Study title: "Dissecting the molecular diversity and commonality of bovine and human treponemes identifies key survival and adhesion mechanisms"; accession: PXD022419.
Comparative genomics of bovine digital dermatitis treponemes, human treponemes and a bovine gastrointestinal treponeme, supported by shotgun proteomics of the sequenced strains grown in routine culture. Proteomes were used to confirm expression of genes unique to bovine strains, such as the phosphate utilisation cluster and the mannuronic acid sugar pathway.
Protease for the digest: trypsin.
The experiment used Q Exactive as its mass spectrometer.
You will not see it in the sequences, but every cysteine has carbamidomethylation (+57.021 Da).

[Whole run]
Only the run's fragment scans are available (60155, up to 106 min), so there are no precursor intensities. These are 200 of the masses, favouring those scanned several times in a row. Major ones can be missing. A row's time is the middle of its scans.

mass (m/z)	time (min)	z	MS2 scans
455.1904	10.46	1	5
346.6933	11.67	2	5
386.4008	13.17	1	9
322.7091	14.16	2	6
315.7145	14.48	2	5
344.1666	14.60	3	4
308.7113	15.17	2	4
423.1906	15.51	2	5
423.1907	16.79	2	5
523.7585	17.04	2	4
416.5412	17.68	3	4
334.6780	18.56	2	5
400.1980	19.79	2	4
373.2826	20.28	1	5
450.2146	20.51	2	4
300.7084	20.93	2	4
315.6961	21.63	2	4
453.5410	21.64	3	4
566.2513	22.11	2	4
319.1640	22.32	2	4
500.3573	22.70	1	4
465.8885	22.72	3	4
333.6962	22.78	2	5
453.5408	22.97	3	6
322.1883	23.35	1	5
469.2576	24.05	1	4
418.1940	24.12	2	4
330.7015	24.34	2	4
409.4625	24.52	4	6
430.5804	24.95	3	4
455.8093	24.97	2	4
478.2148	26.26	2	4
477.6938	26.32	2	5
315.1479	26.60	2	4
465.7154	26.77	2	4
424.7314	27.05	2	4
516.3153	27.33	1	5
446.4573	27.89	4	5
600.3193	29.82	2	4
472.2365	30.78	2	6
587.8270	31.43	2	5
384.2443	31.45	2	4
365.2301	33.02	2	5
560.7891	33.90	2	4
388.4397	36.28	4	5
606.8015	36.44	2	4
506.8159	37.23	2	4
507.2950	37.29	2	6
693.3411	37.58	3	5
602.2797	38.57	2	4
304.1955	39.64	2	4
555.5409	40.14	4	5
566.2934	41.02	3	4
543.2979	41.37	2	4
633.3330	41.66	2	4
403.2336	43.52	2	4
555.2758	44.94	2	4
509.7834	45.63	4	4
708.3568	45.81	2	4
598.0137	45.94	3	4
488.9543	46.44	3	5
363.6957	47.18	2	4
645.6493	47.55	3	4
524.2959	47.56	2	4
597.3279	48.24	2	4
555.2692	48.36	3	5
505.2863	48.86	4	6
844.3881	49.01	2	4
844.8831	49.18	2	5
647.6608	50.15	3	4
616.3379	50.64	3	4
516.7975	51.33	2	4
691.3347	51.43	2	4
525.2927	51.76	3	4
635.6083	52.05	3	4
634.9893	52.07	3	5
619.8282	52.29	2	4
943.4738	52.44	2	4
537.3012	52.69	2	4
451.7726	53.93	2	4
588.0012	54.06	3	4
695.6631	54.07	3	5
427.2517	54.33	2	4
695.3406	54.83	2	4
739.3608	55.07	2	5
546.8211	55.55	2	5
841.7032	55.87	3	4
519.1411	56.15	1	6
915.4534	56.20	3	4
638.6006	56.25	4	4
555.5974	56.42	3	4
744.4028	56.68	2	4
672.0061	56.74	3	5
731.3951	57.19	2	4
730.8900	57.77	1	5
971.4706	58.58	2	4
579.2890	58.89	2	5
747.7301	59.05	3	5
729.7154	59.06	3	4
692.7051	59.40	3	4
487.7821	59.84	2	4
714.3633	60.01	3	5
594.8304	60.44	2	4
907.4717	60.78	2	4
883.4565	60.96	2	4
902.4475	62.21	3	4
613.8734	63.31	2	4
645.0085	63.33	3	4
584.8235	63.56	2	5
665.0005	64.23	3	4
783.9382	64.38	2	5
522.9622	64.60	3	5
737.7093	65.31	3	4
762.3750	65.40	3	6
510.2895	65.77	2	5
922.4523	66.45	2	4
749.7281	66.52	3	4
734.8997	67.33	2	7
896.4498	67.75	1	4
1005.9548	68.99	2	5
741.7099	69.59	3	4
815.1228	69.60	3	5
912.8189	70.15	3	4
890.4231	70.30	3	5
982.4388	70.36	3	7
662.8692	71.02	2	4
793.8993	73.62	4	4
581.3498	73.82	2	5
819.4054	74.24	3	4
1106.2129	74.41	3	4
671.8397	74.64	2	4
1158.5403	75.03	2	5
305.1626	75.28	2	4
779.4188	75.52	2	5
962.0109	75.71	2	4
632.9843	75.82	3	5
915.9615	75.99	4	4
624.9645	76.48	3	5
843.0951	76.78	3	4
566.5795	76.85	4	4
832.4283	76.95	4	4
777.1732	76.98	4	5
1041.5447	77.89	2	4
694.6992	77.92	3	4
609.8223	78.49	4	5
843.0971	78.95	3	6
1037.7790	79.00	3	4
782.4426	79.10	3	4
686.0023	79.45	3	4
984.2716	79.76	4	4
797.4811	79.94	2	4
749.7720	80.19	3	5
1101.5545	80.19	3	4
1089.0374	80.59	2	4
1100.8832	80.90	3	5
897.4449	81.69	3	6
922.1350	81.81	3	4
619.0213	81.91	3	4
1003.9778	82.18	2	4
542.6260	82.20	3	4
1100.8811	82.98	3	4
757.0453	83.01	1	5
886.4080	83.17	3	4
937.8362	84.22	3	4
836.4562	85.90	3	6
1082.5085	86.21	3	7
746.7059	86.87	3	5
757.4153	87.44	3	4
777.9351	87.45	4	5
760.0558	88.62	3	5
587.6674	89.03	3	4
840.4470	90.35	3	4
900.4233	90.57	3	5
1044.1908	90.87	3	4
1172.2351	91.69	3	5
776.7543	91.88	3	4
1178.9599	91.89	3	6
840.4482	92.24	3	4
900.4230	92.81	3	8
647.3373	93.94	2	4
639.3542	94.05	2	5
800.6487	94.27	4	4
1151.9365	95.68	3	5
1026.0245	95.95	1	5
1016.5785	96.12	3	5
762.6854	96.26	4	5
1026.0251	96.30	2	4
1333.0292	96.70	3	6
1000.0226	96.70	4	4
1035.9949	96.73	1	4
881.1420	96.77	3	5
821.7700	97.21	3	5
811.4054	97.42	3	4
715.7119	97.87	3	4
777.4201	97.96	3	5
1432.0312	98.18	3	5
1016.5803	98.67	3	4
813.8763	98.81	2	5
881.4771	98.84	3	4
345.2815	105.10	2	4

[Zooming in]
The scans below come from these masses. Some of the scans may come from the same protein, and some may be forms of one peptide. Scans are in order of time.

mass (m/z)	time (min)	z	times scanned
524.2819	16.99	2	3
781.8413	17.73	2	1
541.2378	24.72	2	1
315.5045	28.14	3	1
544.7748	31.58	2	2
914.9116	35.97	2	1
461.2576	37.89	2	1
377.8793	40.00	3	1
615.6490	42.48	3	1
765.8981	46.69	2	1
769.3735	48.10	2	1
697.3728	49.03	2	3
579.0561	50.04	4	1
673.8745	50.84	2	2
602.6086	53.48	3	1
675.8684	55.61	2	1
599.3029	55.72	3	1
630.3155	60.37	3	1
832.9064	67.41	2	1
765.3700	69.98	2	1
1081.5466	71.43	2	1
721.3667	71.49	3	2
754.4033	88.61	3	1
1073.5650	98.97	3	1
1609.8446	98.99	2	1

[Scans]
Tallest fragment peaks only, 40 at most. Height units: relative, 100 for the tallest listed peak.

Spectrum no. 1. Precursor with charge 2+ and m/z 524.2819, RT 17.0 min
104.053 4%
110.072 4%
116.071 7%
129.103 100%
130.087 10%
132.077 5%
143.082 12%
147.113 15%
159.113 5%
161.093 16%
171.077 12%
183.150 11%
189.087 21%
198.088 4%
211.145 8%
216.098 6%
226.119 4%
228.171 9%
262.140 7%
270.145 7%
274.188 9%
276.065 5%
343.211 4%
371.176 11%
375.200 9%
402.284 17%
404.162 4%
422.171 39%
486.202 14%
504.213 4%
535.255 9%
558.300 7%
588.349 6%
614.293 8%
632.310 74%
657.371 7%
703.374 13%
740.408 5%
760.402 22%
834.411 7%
Annotated peaks: y(1) +K 147.11, y(2) +D 262.14, y(3) +C 422.17, y(4) +I 535.26, y(5) +P 632.31, y(6) +K 760.40, b(2) +TS 189.09, y(1)-H2O 129.10, y(1)-NH3 130.09, y(3)-H2O 404.16, y(5)-H2O 614.29, b(2)-H2O 171.08, b(3)-H2O 270.15, a(2) 161.09, internal-PI-CO 183.15, internal-PI 211.15, internal-VK 228.17, internal-CD 276.07, internal-PIC 371.18, internal-PICD 486.20
Interpretation: TSVKPICDK
Est. probability: 0.99
Apparently also in the isolation window: NTMDADVRK (2+, m/z 525.26): b(2) 216.10, y(3) 402.28, y(5) 588.35, y(6) 703.37, y(7) 834.41

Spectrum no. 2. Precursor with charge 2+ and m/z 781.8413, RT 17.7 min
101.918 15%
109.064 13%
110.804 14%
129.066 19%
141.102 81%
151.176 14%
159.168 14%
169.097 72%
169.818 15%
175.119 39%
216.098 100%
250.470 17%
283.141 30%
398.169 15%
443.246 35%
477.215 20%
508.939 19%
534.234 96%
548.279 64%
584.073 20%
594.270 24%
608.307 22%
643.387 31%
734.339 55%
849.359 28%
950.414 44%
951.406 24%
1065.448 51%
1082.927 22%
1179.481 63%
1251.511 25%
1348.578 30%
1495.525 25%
Annotated peaks: y(1) +R 175.12, y(5) 548.28, y(7) +AD 734.34, y(8) +D 849.36, y(9) +T 950.41, y(10) +D 1065.45, y(11) +N 1179.48, b(2) +TN 216.10, internal-NPA 283.14, internal-PAND 398.17
Interpretation: TNPANDTDADQTGSR
Est. probability: 0.99

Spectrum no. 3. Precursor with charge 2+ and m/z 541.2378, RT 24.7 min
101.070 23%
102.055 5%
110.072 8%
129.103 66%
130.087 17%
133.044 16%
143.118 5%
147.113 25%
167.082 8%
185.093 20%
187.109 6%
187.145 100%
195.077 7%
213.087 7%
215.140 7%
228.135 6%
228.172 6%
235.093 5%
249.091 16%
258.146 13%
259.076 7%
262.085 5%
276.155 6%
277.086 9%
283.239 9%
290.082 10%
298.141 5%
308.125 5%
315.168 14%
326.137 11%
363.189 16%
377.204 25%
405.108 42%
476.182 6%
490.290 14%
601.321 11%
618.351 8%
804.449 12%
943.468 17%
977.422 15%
Annotated peaks: no assignments
Interpretation: unidentified

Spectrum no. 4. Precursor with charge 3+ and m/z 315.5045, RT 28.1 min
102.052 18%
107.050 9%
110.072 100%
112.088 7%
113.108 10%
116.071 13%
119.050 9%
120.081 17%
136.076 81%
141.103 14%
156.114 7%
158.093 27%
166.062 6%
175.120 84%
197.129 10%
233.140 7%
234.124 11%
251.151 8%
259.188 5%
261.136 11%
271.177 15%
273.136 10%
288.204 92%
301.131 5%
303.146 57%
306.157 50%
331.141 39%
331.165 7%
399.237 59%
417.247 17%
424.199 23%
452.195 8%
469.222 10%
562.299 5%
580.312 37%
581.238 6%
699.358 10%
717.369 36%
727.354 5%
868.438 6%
Annotated peaks: y(1) +R 175.12, y(2) +L 288.20, y(3) +E 417.25, y(4) +Y 580.31, y(5) +H 717.37, y(1)-NH3 158.09, y(2)-NH3 271.18, y(3)-H2O 399.24, y(4)-H2O 562.30, y(5)-H2O 699.36, internal-LH 251.15, internal-HY-CO 273.14, internal-HY 301.13, immonium H 110.07, immonium R-NH3 112.09, immonium Y 136.08
Interpretation: NLHYELR
Est. probability: 0.99

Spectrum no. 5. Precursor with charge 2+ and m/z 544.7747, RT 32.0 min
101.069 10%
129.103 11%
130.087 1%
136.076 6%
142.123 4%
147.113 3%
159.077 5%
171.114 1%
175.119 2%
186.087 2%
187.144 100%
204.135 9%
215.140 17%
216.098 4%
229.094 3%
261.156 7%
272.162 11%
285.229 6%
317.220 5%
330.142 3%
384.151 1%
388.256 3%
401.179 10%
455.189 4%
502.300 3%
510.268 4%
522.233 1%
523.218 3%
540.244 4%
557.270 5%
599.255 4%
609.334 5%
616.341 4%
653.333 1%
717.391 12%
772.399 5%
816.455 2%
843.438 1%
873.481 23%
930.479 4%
Annotated peaks: y(1) +R 175.12, y(4) +TYA 510.27, y(5) +V 609.33, y(6) +Y 772.40, y(7) +A 843.44, y(8) +S 930.48, b(2) +SA 159.08, immonium Y 136.08
Interpretation: SASAYVTYAR
Est. probability: 0.90
Apparently also in the isolation window: TLGVTNNAIGK (2+, m/z 544.31): y(1) 147.11, y(2) 204.14, b(2) 215.14, b(3) 272.16, y(3) 317.22, y(4) 388.26, y(5) 502.30, y(6) 616.34, y(7) 717.39, y(8) 816.46, y(9) 873.48

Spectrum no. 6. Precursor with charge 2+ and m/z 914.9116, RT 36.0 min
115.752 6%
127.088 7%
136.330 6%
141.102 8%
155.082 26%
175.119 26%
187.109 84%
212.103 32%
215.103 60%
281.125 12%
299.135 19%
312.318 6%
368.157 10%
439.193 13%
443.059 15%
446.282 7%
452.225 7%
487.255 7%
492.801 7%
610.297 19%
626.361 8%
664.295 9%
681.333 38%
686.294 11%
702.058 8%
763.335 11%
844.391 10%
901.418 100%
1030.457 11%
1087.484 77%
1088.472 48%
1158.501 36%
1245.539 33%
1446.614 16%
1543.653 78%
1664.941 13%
Annotated peaks: y(1) +R 175.12, y(4) +GGY 452.23, y(6) +GT 610.30, y(7) +A 681.33, y(8) +Y 844.39, y(9) +G 901.42, y(10) +E 1030.46, y(11) +G 1087.48, y(12) +A 1158.50, y(13) +S 1245.54, y(16) +GGS 1446.61, y(17) +P 1543.65, b(2) +DV 215.10, y(7)-NH3 664.30, y(15)-H2O²⁺ 686.29, y(17)-H2O²⁺ 763.34, a(2) 187.11, internal-PG-CO 127.09, internal-PG 155.08, internal-PGG 212.10, internal-PGGS 299.14
Interpretation: DVAPGGSSAGEGYAGTGGYR
Est. probability: 0.99

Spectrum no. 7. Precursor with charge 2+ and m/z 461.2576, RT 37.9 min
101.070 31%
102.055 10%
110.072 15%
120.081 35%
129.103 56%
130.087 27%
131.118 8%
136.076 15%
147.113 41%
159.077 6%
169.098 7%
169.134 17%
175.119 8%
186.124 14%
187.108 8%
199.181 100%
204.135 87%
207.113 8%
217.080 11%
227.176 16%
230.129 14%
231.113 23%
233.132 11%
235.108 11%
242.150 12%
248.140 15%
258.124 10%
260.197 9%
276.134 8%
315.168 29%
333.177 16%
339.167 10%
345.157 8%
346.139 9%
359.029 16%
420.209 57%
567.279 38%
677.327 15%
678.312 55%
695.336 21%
Annotated peaks: y(1) +K 147.11, y(2) +G 204.14, y(3) +E 333.18, y(4) +S 420.21, y(5) +F 567.28, y(6) +Q 695.34, b(2) +LL 227.18, y(1)-H2O 129.10, y(1)-NH3 130.09, y(2)-H2O 186.12, y(2)-NH3 187.11, y(3)-H2O 315.17, y(6)-H2O 677.33, y(6)-NH3 678.31, y(6)-H2O²⁺ 339.17, a(2) 199.18, internal-FS-CO 207.11, internal-SE 217.08, internal-FS 235.11, internal-LQ 242.15, internal-QF-CO 248.14, internal-QF 276.13, immonium Q 101.07, immonium E 102.06, immonium F 120.08
Interpretation: LLQFSEGK
Est. probability: 0.99

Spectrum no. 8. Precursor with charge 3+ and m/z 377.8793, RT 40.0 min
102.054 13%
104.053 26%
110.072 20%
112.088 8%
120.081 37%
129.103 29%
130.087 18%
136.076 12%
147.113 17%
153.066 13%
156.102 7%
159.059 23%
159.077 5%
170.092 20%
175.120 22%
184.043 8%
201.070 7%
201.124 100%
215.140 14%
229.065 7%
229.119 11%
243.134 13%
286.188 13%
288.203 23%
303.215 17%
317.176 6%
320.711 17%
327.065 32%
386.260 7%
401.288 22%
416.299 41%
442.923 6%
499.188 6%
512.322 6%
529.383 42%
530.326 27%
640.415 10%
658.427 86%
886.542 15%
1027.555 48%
Annotated peaks: y(1) +K 147.11, y(2) +R 303.22, y(3) +I 416.30, y(4) +L 529.38, y(5) +E 658.43, y(6)²⁺ +I 386.26, y(7) +D 886.54, y(1)-H2O 129.10, y(1)-NH3 130.09, y(2)-NH3 286.19, y(5)-H2O 640.42, y(5)-H2O²⁺ 320.71, b(2)-NH3 229.07, internal-ELIR 512.32, immonium E 102.05, immonium M 104.05, immonium R-NH3 112.09
Interpretation: NMDIELIRK
Est. probability: 0.99

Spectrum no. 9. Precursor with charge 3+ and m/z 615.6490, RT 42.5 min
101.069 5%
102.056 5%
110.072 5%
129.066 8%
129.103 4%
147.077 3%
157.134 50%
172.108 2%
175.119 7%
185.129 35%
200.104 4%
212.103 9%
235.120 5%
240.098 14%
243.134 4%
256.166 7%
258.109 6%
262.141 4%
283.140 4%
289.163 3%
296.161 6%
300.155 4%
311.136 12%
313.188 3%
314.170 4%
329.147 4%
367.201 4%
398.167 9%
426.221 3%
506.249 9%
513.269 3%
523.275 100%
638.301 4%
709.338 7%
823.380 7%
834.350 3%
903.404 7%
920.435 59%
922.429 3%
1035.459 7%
Annotated peaks: y(1) +R 175.12, y(2) +N 289.16, y(3) +H 426.22, y(4) +P 523.28, y(4)²⁺ 262.14, y(5) +D 638.30, y(6) +A 709.34, y(7) +N 823.38, y(8) +P 920.44, y(9) +D 1035.46, b(2) +AL 185.13, b(3) +E 314.17, b(5) +QA 513.27, y(4)-NH3 506.25, y(8)-NH3 903.40, b(3)-H2O 296.16, a(2) 157.13, internal-QA-CO 172.11, internal-QA 200.10, internal-PN 212.10, internal-PH 235.12, internal-EQ-H2O 240.10, internal-LE 243.13, internal-ALA 256.17, internal-EQ 258.11, internal-PNA 283.14, internal-AID 300.16, internal-EQA-H2O 311.14, internal-QAL 313.19, internal-EQA 329.15, internal-DPNA 398.17, immonium E 102.06, immonium H 110.07
Interpretation: ALEQALAIDPNADPHNR
Est. probability: 0.99

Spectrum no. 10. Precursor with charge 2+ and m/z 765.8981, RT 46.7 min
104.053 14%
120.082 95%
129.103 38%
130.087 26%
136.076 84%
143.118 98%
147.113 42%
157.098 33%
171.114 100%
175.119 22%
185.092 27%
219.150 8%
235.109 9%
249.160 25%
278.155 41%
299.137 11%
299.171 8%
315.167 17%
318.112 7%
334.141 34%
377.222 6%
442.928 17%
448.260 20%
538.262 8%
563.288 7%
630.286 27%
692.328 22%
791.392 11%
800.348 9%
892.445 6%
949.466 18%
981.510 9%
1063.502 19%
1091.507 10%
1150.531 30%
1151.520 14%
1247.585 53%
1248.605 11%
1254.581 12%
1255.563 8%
Annotated peaks: y(1) +K 147.11, y(2) +M 278.16, y(3) +V 377.22, y(4) +A 448.26, y(5) +D 563.29, y(6) +E 692.33, y(7) +V 791.39, y(8) +T 892.45, y(9) +G 949.47, y(10) +N 1063.50, y(11) +S 1150.53, y(12) +P 1247.59, b(2) +AV 171.11, y(1)-H2O 129.10, y(1)-NH3 130.09, a(2) 143.12, internal-PS-CO 157.10, internal-PS 185.09, internal-PSN 299.14, immonium M 104.05
Interpretation: AVLPSNGTVEDAVMK
Est. probability: 0.99

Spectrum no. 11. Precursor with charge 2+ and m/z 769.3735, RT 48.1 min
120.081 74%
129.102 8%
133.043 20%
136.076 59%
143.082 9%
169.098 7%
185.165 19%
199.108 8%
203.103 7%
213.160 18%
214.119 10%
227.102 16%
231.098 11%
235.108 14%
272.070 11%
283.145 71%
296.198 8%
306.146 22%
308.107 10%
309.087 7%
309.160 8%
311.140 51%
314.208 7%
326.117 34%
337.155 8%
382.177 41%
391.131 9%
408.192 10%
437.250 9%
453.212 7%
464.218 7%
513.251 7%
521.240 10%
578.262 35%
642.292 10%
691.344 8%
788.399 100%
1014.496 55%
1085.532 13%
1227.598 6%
Annotated peaks: y(4) 464.22, y(5) +G 521.24, y(6) +G 578.26, y(7) +L 691.34, y(8) +P 788.40, y(10) +PE 1014.50, y(11) +A 1085.53, y(13) +AA 1227.60, b(2) +FY 311.14, b(3) +A 382.18, b(4) +A 453.21, y(1)-H2O 129.10, a(2) 283.15, internal-AA 143.08, internal-AP 169.10, internal-PE-CO 199.11, internal-AAA 214.12, internal-PE 227.10, internal-YA 235.11, internal-YAA 306.15, internal-PLGGGM 513.25, immonium F 120.08, immonium Y 136.08
Interpretation: FYAAAPEPLGGGMEK
Est. probability: 0.99

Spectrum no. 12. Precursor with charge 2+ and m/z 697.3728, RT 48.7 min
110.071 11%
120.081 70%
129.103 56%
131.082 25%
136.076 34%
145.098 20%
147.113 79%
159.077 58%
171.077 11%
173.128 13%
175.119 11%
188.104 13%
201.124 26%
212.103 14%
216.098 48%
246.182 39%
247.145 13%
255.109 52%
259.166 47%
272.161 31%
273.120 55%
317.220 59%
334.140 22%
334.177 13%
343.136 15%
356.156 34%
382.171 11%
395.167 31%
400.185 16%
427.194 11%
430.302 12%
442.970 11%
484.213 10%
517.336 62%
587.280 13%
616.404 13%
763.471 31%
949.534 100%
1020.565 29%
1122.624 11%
Annotated peaks: y(1) +K 147.11, y(2) +V 246.18, y(3) +A 317.22, y(4) +I 430.30, y(5) +S 517.34, y(6) +V 616.40, y(7) +F 763.47, y(9) +GE 949.53, y(10) +A 1020.57, b(2) +TG 159.08, b(3) +N 273.12, y(1)-H2O 129.10, b(3)-H2O 255.11, b(4)-H2O 356.16, b(5)-H2O 427.19, b(6)-H2O 484.21, a(2) 131.08, internal-SI-CO 173.13, internal-NT-CO 188.10, internal-SI 201.12, internal-NT 216.10, internal-FV 247.15, internal-SIA 272.16, internal-GEF 334.14, internal-FVS 334.18, immonium F 120.08
Interpretation: TGNTAGEFVSIAVK
Est. probability: 0.99

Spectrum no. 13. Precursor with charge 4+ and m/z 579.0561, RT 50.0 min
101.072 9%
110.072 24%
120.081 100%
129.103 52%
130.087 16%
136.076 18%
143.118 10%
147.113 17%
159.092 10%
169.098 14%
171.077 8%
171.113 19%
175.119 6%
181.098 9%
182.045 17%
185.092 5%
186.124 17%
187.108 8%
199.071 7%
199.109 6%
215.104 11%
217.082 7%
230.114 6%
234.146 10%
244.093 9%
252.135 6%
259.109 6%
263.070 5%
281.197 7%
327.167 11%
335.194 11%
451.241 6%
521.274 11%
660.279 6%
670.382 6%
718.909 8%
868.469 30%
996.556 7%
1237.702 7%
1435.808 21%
Annotated peaks: y(1) +K 147.11, y(2) +S 234.15, y(3) +T 335.19, y(4) +W 521.27, y(7) +PLH 868.47, y(8) +K 996.56, y(11) +AGI 1237.70, y(13) +PT 1435.81, b(2) +VD 215.10, b(6) 660.28, y(1)-H2O 129.10, y(1)-NH3 130.09, y(3)-H2O²⁺ 159.09, y(4)-H2O²⁺ 252.14, a(2) 187.11, internal-GI-CO 143.12, internal-AP 169.10, internal-GI 171.11, internal-PT-H2O 181.10, internal-DT-H2O 199.07, internal-PT 199.11, internal-DT 217.08, internal-TAG 230.11, internal-DQ 244.09, internal-PTAG 327.17, immonium Q 101.07, immonium H 110.07, immonium F 120.08
Interpretation: VDTTDQFAPTAGIKPLHWTSK
Est. probability: 0.99

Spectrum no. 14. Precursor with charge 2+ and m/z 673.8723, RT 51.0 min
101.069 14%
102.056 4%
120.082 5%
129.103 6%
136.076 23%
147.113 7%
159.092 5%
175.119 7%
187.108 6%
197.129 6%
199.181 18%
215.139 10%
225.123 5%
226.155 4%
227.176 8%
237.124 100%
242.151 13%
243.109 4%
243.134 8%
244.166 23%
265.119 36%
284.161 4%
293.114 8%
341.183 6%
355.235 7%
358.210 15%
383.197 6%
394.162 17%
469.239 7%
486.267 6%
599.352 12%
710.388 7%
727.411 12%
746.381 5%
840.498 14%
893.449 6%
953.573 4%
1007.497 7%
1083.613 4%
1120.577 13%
Annotated peaks: y(1) +K 147.11, y(2) +P 244.17, y(3) +N 358.21, y(4) +Q 486.27, y(5) +L 599.35, y(6) +Q 727.41, y(7) +L 840.50, y(8) +L 953.57, b(2) +TY 265.12, b(3) +E 394.16, y(1)-H2O 129.10, y(2)-H2O 226.16, y(3)-NH3 341.18, y(4)-NH3 469.24, y(6)-NH3 710.39, a(2) 237.12, internal-EL-CO 215.14, internal-EL-H2O 225.12, internal-LQ 242.15, internal-QN 243.11, internal-EL 243.13, internal-YE 293.11, internal-LLQ 355.24, immonium E 102.06, immonium Y 136.08
Interpretation: TYELLQLQNPK
Est. probability: 0.99
Apparently also in the isolation window: IILNFNQETVR (2+, m/z 673.88): y(1) 175.12, b(2) 227.18, y(6) 746.38, y(7) 893.45, y(8) 1007.50, y(9) 1120.58

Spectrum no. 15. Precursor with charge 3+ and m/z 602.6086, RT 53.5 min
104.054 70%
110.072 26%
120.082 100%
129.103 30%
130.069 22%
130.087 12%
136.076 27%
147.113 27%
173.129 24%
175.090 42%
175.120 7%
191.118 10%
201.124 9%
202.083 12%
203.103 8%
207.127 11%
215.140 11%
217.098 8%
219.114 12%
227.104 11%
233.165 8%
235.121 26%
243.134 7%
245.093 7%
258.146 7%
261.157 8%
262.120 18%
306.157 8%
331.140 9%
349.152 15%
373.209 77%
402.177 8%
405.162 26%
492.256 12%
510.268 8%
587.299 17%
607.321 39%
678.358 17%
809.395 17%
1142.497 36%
Annotated peaks: y(1) +K 147.11, y(3) +PE 373.21, y(4) +H 510.27, y(5) +P 607.32, y(6) +A 678.36, y(7) +M 809.40, y(10) +SDM 1142.50, y(1)-H2O 129.10, y(1)-NH3 130.09, y(2)-H2O 258.15, y(2)-NH3²⁺ 130.07, y(4)-H2O 492.26, a(2) 175.09, internal-SI-CO 173.13, internal-AF-CO 191.12, internal-SI 201.12, internal-NS 202.08, internal-PH-CO 207.13, internal-AF 219.11, internal-PE 227.10, internal-PH 235.12, internal-FN 262.12, internal-APH 306.16, internal-FNS-H2O 331.14, internal-FNS 349.15, immonium M 104.05, immonium H 110.07, immonium F 120.08
Interpretation: MAFNSISDMMAPHPEK
Est. probability: 0.90

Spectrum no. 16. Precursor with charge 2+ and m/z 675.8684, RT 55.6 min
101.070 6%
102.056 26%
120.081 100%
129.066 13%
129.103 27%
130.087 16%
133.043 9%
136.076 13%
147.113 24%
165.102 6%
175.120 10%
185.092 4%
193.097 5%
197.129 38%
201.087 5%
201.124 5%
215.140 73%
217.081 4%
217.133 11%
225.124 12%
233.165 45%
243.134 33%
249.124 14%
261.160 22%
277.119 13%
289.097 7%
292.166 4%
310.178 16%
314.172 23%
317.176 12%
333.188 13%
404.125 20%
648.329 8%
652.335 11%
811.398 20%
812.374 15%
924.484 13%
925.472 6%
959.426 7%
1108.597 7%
Annotated peaks: y(1) +R 175.12, y(3) +TG 333.19, y(6) +VTD 648.33, y(7) +Y 811.40, y(8) +L 924.48, y(10) +AL 1108.60, b(2) +IE 243.13, b(3) +A 314.17, b(2)-H2O 225.12, a(2) 215.14, immonium E 102.06, immonium Y 136.08
Interpretation: IEALLYVTDTGR
Est. probability: 0.99

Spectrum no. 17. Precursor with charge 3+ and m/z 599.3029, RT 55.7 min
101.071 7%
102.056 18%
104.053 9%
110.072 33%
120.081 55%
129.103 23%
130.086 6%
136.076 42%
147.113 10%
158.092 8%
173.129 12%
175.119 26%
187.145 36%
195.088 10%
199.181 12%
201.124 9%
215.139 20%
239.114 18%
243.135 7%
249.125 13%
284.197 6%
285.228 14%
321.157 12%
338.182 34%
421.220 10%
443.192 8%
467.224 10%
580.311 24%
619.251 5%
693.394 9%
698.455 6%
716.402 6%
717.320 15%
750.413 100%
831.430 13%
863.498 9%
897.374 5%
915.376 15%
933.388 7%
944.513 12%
Annotated peaks: y(1) +R 175.12, y(2) +Y 338.18, y(3) +E 467.22, y(4) +L 580.31, y(5) +L 693.39, y(6) +G 750.41, y(7) +I 863.50, b(2) +HT 239.11, b(6) 717.32, b(8) +ES 933.39, y(1)-NH3 158.09, y(2)-NH3 321.16, b(4)-H2O 421.22, b(8)-H2O 915.38, internal-LS-CO 173.13, internal-TL-CO 187.15, internal-LS 201.12, internal-TL 215.14, internal-LE 243.14, internal-IGL 284.20, immonium E 102.06, immonium H 110.07, immonium Y 136.08
Interpretation: HTLSYDESIGLLEYR
Est. probability: 0.99

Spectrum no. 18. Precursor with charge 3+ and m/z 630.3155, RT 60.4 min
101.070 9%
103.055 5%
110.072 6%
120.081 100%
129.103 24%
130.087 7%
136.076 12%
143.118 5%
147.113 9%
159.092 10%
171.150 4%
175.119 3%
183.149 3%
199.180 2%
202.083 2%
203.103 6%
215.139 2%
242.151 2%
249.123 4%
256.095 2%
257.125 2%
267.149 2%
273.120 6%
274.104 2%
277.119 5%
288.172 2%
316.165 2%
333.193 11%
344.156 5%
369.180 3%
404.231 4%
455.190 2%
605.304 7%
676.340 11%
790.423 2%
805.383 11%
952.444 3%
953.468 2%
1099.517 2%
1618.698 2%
Annotated peaks: y(1) +K 147.11, y(2) +W 333.19, y(3) +A 404.23, y(5) +SN 605.30, y(6) +A 676.34, y(7) +E 805.38, y(8) +F 952.44, y(9) +F 1099.52, b(7) 790.42, y(1)-H2O 129.10, y(1)-NH3 130.09, y(2)-NH3 316.17, internal-SN 202.08, internal-TL 215.14, internal-LQ 242.15, internal-FE-CO 249.12, internal-DGT-H2O 256.10, internal-ASN 273.12, internal-DGT 274.10, internal-FE 277.12, internal-ASNA 344.16, immonium Q 101.07, immonium F 120.08, immonium W 159.09
Interpretation: FKDGTLQFFEASNAWK
Est. probability: 0.99

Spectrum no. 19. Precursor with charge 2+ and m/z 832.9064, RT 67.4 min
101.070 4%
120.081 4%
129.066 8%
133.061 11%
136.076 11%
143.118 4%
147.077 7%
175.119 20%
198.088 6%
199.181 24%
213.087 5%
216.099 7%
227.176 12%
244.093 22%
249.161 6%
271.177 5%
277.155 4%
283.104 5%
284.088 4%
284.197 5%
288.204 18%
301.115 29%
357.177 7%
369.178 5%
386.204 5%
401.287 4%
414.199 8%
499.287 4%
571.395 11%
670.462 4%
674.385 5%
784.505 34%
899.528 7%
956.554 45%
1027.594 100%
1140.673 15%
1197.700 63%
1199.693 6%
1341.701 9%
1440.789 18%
Annotated peaks: y(1) +R 175.12, y(2) +I 288.20, b(2) +YL 277.16, y(2)-NH3 271.18, a(2) 249.16, immonium Q 101.07, immonium Y 136.08
Interpretation: YLAYYDMLTDQIR
Est. probability: 0.90

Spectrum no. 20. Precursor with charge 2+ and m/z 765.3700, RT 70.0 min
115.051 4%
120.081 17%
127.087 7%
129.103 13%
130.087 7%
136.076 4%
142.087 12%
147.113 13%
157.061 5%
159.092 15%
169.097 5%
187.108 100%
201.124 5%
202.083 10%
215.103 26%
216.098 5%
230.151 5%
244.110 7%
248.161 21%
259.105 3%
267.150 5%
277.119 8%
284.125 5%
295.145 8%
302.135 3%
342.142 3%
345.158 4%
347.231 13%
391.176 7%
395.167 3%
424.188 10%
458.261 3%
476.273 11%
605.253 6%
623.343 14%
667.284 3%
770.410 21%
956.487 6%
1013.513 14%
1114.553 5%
Annotated peaks: y(1) +K 147.11, y(2) +T 248.16, y(3) +V 347.23, y(4) +E 476.27, y(5) +F 623.34, y(6) +F 770.41, y(7) +W 956.49, y(8) +G 1013.51, y(9) +T 1114.55, b(2) +DV 215.10, b(3) +S 302.14, y(1)-H2O 129.10, y(1)-NH3 130.09, y(2)-H2O 230.15, y(4)-H2O 458.26, b(3)-H2O 284.13, a(2) 187.11, internal-VT 201.12, internal-SN 202.08, internal-NT 216.10, internal-GW 244.11, internal-FF-CO 267.15, internal-FE 277.12, internal-FF 295.15, internal-TGW 345.16, internal-GWF 391.18, internal-FFE 424.19, immonium F 120.08, immonium W 159.09
Interpretation: DVSNTGWFFEVTK
Est. probability: 0.99

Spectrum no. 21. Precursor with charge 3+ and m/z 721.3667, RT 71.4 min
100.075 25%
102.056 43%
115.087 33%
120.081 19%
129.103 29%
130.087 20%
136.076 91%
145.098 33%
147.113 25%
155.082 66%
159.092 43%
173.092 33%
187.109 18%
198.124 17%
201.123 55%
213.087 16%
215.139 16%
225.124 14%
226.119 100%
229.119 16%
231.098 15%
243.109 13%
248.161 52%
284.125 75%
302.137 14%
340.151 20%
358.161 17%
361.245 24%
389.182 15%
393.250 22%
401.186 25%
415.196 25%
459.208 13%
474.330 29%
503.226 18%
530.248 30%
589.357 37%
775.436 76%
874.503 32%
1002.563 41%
Annotated peaks: y(1) +K 147.11, y(2) +T 248.16, y(3) +L 361.25, y(4) +L 474.33, y(5) +D 589.36, y(6) +W 775.44, y(7) +V 874.50, y(9) +GA 1002.56, b(2) +AT 173.09, b(3) +E 302.14, b(5) +LD 530.25, y(1)-H2O 129.10, y(1)-NH3 130.09, b(2)-H2O 155.08, b(3)-H2O 284.13, a(2) 145.10, internal-PQ-CO 198.12, internal-LD-CO 201.12, internal-DP 213.09, internal-LT 215.14, internal-PQ 226.12, internal-LD 229.12, internal-TE 231.10, internal-NQ 243.11, internal-ELD-H2O 340.15, internal-ELD 358.16, internal-PQY 389.18, internal-VWD 401.19, internal-WDL 415.20, internal-TELD 459.21, internal-PQYN 503.23, immonium E 102.06, immonium Y 136.08, immonium W 159.09
Interpretation: ATELDPQYNQGAVWDLLTK
Est. probability: 0.99

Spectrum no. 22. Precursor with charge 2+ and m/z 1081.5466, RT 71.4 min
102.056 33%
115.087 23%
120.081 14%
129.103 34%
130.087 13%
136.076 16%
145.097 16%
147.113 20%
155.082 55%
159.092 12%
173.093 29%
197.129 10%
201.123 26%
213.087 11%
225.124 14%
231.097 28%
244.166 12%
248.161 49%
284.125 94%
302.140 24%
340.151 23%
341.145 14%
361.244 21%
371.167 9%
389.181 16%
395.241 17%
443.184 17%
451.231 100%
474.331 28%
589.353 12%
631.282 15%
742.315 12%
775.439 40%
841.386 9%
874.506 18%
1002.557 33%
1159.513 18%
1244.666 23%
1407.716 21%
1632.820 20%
The same neutral mass as scan 21, at another charge and at about the same time. Shared peaks include that scan's y(1), y(2), y(3), y(4), y(5), y(6), y(7) and y(9).
Annotated peaks: y(1) +K 147.11, y(2) +T 248.16, y(3) +L 361.24, y(4) +L 474.33, y(5) +D 589.35, y(6) +W 775.44, y(7) +V 874.51, y(9) +GA 1002.56, y(11) +NQ 1244.67, y(12) +Y 1407.72, y(14) +PQ 1632.82, b(2) +AT 173.09, b(3) +E 302.14, y(1)-H2O 129.10, y(1)-NH3 130.09, b(2)-H2O 155.08, b(3)-H2O 284.13, a(2) 145.10, internal-DP 213.09, internal-TE 231.10, internal-DPQ 341.15, internal-NQGA 371.17, internal-PQY 389.18, internal-PQYNQ 631.28, immonium E 102.06, immonium Y 136.08, immonium W 159.09
Interpretation: ATELDPQYNQGAVWDLLTK
Est. probability: 0.99

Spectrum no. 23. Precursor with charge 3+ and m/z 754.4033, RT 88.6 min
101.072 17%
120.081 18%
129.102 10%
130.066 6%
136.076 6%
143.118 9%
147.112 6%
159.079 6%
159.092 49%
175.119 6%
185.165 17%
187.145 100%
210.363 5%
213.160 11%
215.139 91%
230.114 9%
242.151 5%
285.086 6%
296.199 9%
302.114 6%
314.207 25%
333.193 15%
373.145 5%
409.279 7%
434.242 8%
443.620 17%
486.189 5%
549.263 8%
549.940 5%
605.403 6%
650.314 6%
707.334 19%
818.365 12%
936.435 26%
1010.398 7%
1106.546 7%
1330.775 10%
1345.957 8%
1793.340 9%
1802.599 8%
Annotated peaks: y(1) +K 147.11, y(2) +W 333.19, y(3) +T 434.24, y(4) +D 549.26, y(5) +T 650.31, y(6) +G 707.33, y(8) +TQ 936.44, y(10) +GL 1106.55, b(2) +TL 215.14, b(3) +V 314.21, y(1)-H2O 129.10, y(7)-NH3 818.37, b(3)-H2O 296.20, b(4)-H2O 409.28, a(2) 187.15, internal-LV-CO 185.17, internal-LV 213.16, internal-TQ 230.11, internal-AGL 242.15, internal-WD 302.11, immonium Q 101.07, immonium W 159.09
Interpretation: TLVLTLWDAAAGLTQGTDTWK
Est. probability: 0.99

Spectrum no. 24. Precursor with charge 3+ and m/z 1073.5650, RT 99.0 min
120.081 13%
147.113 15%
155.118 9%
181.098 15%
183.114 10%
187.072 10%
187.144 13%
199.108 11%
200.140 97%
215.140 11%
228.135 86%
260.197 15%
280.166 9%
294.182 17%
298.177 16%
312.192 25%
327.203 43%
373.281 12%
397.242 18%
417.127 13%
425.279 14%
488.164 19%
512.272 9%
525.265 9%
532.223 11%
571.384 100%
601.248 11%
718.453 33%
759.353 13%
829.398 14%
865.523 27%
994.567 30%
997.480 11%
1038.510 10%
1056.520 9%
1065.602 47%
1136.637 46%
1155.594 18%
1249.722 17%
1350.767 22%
Annotated peaks: y(1) +K 147.11, y(2) +L 260.20, y(3) +L 373.28, y(3)²⁺ 187.14, y(5) +PT 571.38, y(6) +F 718.45, y(7) +F 865.52, y(8) +E 994.57, y(9) +A 1065.60, y(10) +A 1136.64, y(11) +L 1249.72, y(12) +T 1350.77, b(2) +NI 228.14, b(3) +V 327.20, b(7) 759.35, b(10) +PSL 1056.52, b(11) +V 1155.59, b(5)-H2O 525.27, b(10)-H2O 1038.51, a(2) 200.14, internal-PT-H2O 181.10, internal-GE 187.07, internal-PT 199.11, internal-IT 215.14, internal-PSL-H2O 280.17, internal-PTL-H2O 294.18, internal-PSL 298.18, internal-PTL 312.19, internal-PSLV 397.24, internal-GEDD 417.13, internal-PTLL 425.28, immonium F 120.08
Interpretation: NIVSETDPSLVIAGEDDITLAAEFFPTLLK
Est. probability: 0.99

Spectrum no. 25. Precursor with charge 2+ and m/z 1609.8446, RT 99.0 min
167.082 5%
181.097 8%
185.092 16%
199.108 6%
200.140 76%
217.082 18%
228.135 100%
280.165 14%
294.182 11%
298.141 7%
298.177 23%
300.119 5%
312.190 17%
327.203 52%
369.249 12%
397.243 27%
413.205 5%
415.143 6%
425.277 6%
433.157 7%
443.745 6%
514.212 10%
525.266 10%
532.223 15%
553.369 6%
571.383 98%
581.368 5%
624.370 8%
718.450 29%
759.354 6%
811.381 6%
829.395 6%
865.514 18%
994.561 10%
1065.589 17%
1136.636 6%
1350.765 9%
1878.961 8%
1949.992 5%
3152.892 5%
The same neutral mass as scan 24, at another charge and at about the same time. The peaks in common include that scan's b(7), y(5), y(6), y(7), y(8), y(9), y(10) and y(12).
Annotated peaks: y(5) 571.38, y(6) +F 718.45, y(7) +F 865.51, y(8) +E 994.56, y(9) +A 1065.59, y(10) +A 1136.64, y(12) +TL 1350.77, b(2) +NI 228.14, b(3) +V 327.20, b(7) 759.35, y(5)-H2O 553.37, b(5)-H2O 525.27, a(2) 200.14, internal-PS-H2O 167.08, internal-PT-H2O 181.10, internal-PS 185.09, internal-PT 199.11, internal-SE 217.08, internal-PSL-H2O 280.17, internal-PTL-H2O 294.18, internal-PSL 298.18, internal-DPS 300.12, internal-PTL 312.19, internal-PSLV 397.24, internal-DPSL 413.21, internal-PTLL 425.28, internal-SETD 433.16, internal-PSLVIA 581.37
Interpretation: NIVSETDPSLVIAGEDDITLAAEFFPTLLK
Est. probability: 0.90

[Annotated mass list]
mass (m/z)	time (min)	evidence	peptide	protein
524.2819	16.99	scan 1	TSVKPICDK	rpmJ
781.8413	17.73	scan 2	TNPANDTDADQTGSR	Ig-like domain-containing protein (A0AAE6IS66)
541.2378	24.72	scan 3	not assigned	-
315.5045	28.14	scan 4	NLHYELR	Citrate transporter (A0A0B7GTQ9)
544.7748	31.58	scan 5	SASAYVTYAR	Lipoprotein (A0A0B7GTN9)
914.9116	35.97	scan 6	DVAPGGSSAGEGYAGTGGYR	Ig-like domain-containing protein (A0AAE6IS66)
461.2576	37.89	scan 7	LLQFSEGK	Lipoprotein (A0A0B7GTN9)
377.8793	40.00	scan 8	NMDIELIRK	Citrate transporter (A0A0B7GTQ9)
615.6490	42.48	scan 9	ALEQALAIDPNADPHNR	Lipoprotein (A0A0B7GTN9)
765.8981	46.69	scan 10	AVLPSNGTVEDAVMK	Ig-like domain-containing protein (A0AAE6IS66)
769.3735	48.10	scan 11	FYAAAPEPLGGGMEK	Lipoprotein (A0A0B7GTN9)
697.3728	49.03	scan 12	TGNTAGEFVSIAVK	Ig-like domain-containing protein (A0AAE6IS66)
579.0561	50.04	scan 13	VDTTDQFAPTAGIKPLHWTSK	Ig-like domain-containing protein (A0AAE6IS66)
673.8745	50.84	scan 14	TYELLQLQNPK	Lipoprotein (A0A0B7GTN9)
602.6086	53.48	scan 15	MAFNSISDMMAPHPEK	Lipoprotein (A0A0B7GTN9)
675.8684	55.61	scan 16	IEALLYVTDTGR	Fibronectin type III domain protein (A0A0B7GVV6)
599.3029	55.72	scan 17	HTLSYDESIGLLEYR	Fibronectin type III domain protein (A0A0B7GVV6)
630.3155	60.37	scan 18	FKDGTLQFFEASNAWK	Ig-like domain-containing protein (A0AAE6IS66)
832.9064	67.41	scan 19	YLAYYDMLTDQIR	Ig-like domain-containing protein (A0AAE6IS66)
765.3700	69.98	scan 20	DVSNTGWFFEVTK	Ig-like domain-containing protein (A0AAE6IS66)
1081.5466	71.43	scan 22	ATELDPQYNQGAVWDLLTK	Lipoprotein (A0A0B7GTN9)
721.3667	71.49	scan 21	ATELDPQYNQGAVWDLLTK	Lipoprotein (A0A0B7GTN9)
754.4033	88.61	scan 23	TLVLTLWDAAAGLTQGTDTWK	Ig-like domain-containing protein (A0AAE6IS66)
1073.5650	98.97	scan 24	NIVSETDPSLVIAGEDDITLAAEFFPTLLK	Lipoprotein (A0A0B7GTN9)
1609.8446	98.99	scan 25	NIVSETDPSLVIAGEDDITLAAEFFPTLLK	Lipoprotein (A0A0B7GTN9)

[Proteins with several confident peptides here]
- Scans 2, 6, 10, 12, 13, 18, 19, 20 and 23: 9 peptides of Ig-like domain-containing protein (FUT82_04270, A0AAE6IS66, Treponema phagedenis). These scans cover residues 2536-2556, 2565-2585, 2683-2698, 2724-2736, 2915-2929, 3006-3025, 3054-3066, 3098-3111 and 3137-3151 of its 3352 residues.
- Scans 4 and 8: 2 peptides of Citrate transporter (TPHV1_10038, A0A0B7GTQ9, Treponema phagedenis). These scans cover residues 202-217 of its 424 residues.
- Scans 5, 7, 9, 11, 14, 15, 21, 22, 24 and 25: 8 peptides of Lipoprotein (FUT82_07175, A0A0B7GTN9, Treponema phagedenis). These scans cover residues 22-37, 40-80, 205-238, 246-263 and 278-294 of its 317 residues.
- Scans 16 and 17: 2 peptides of Fibronectin type III domain protein (FUT82_06470, A0A0B7GVV6, Treponema phagedenis). These scans cover residues 215-229 and 234-245 of its 497 residues.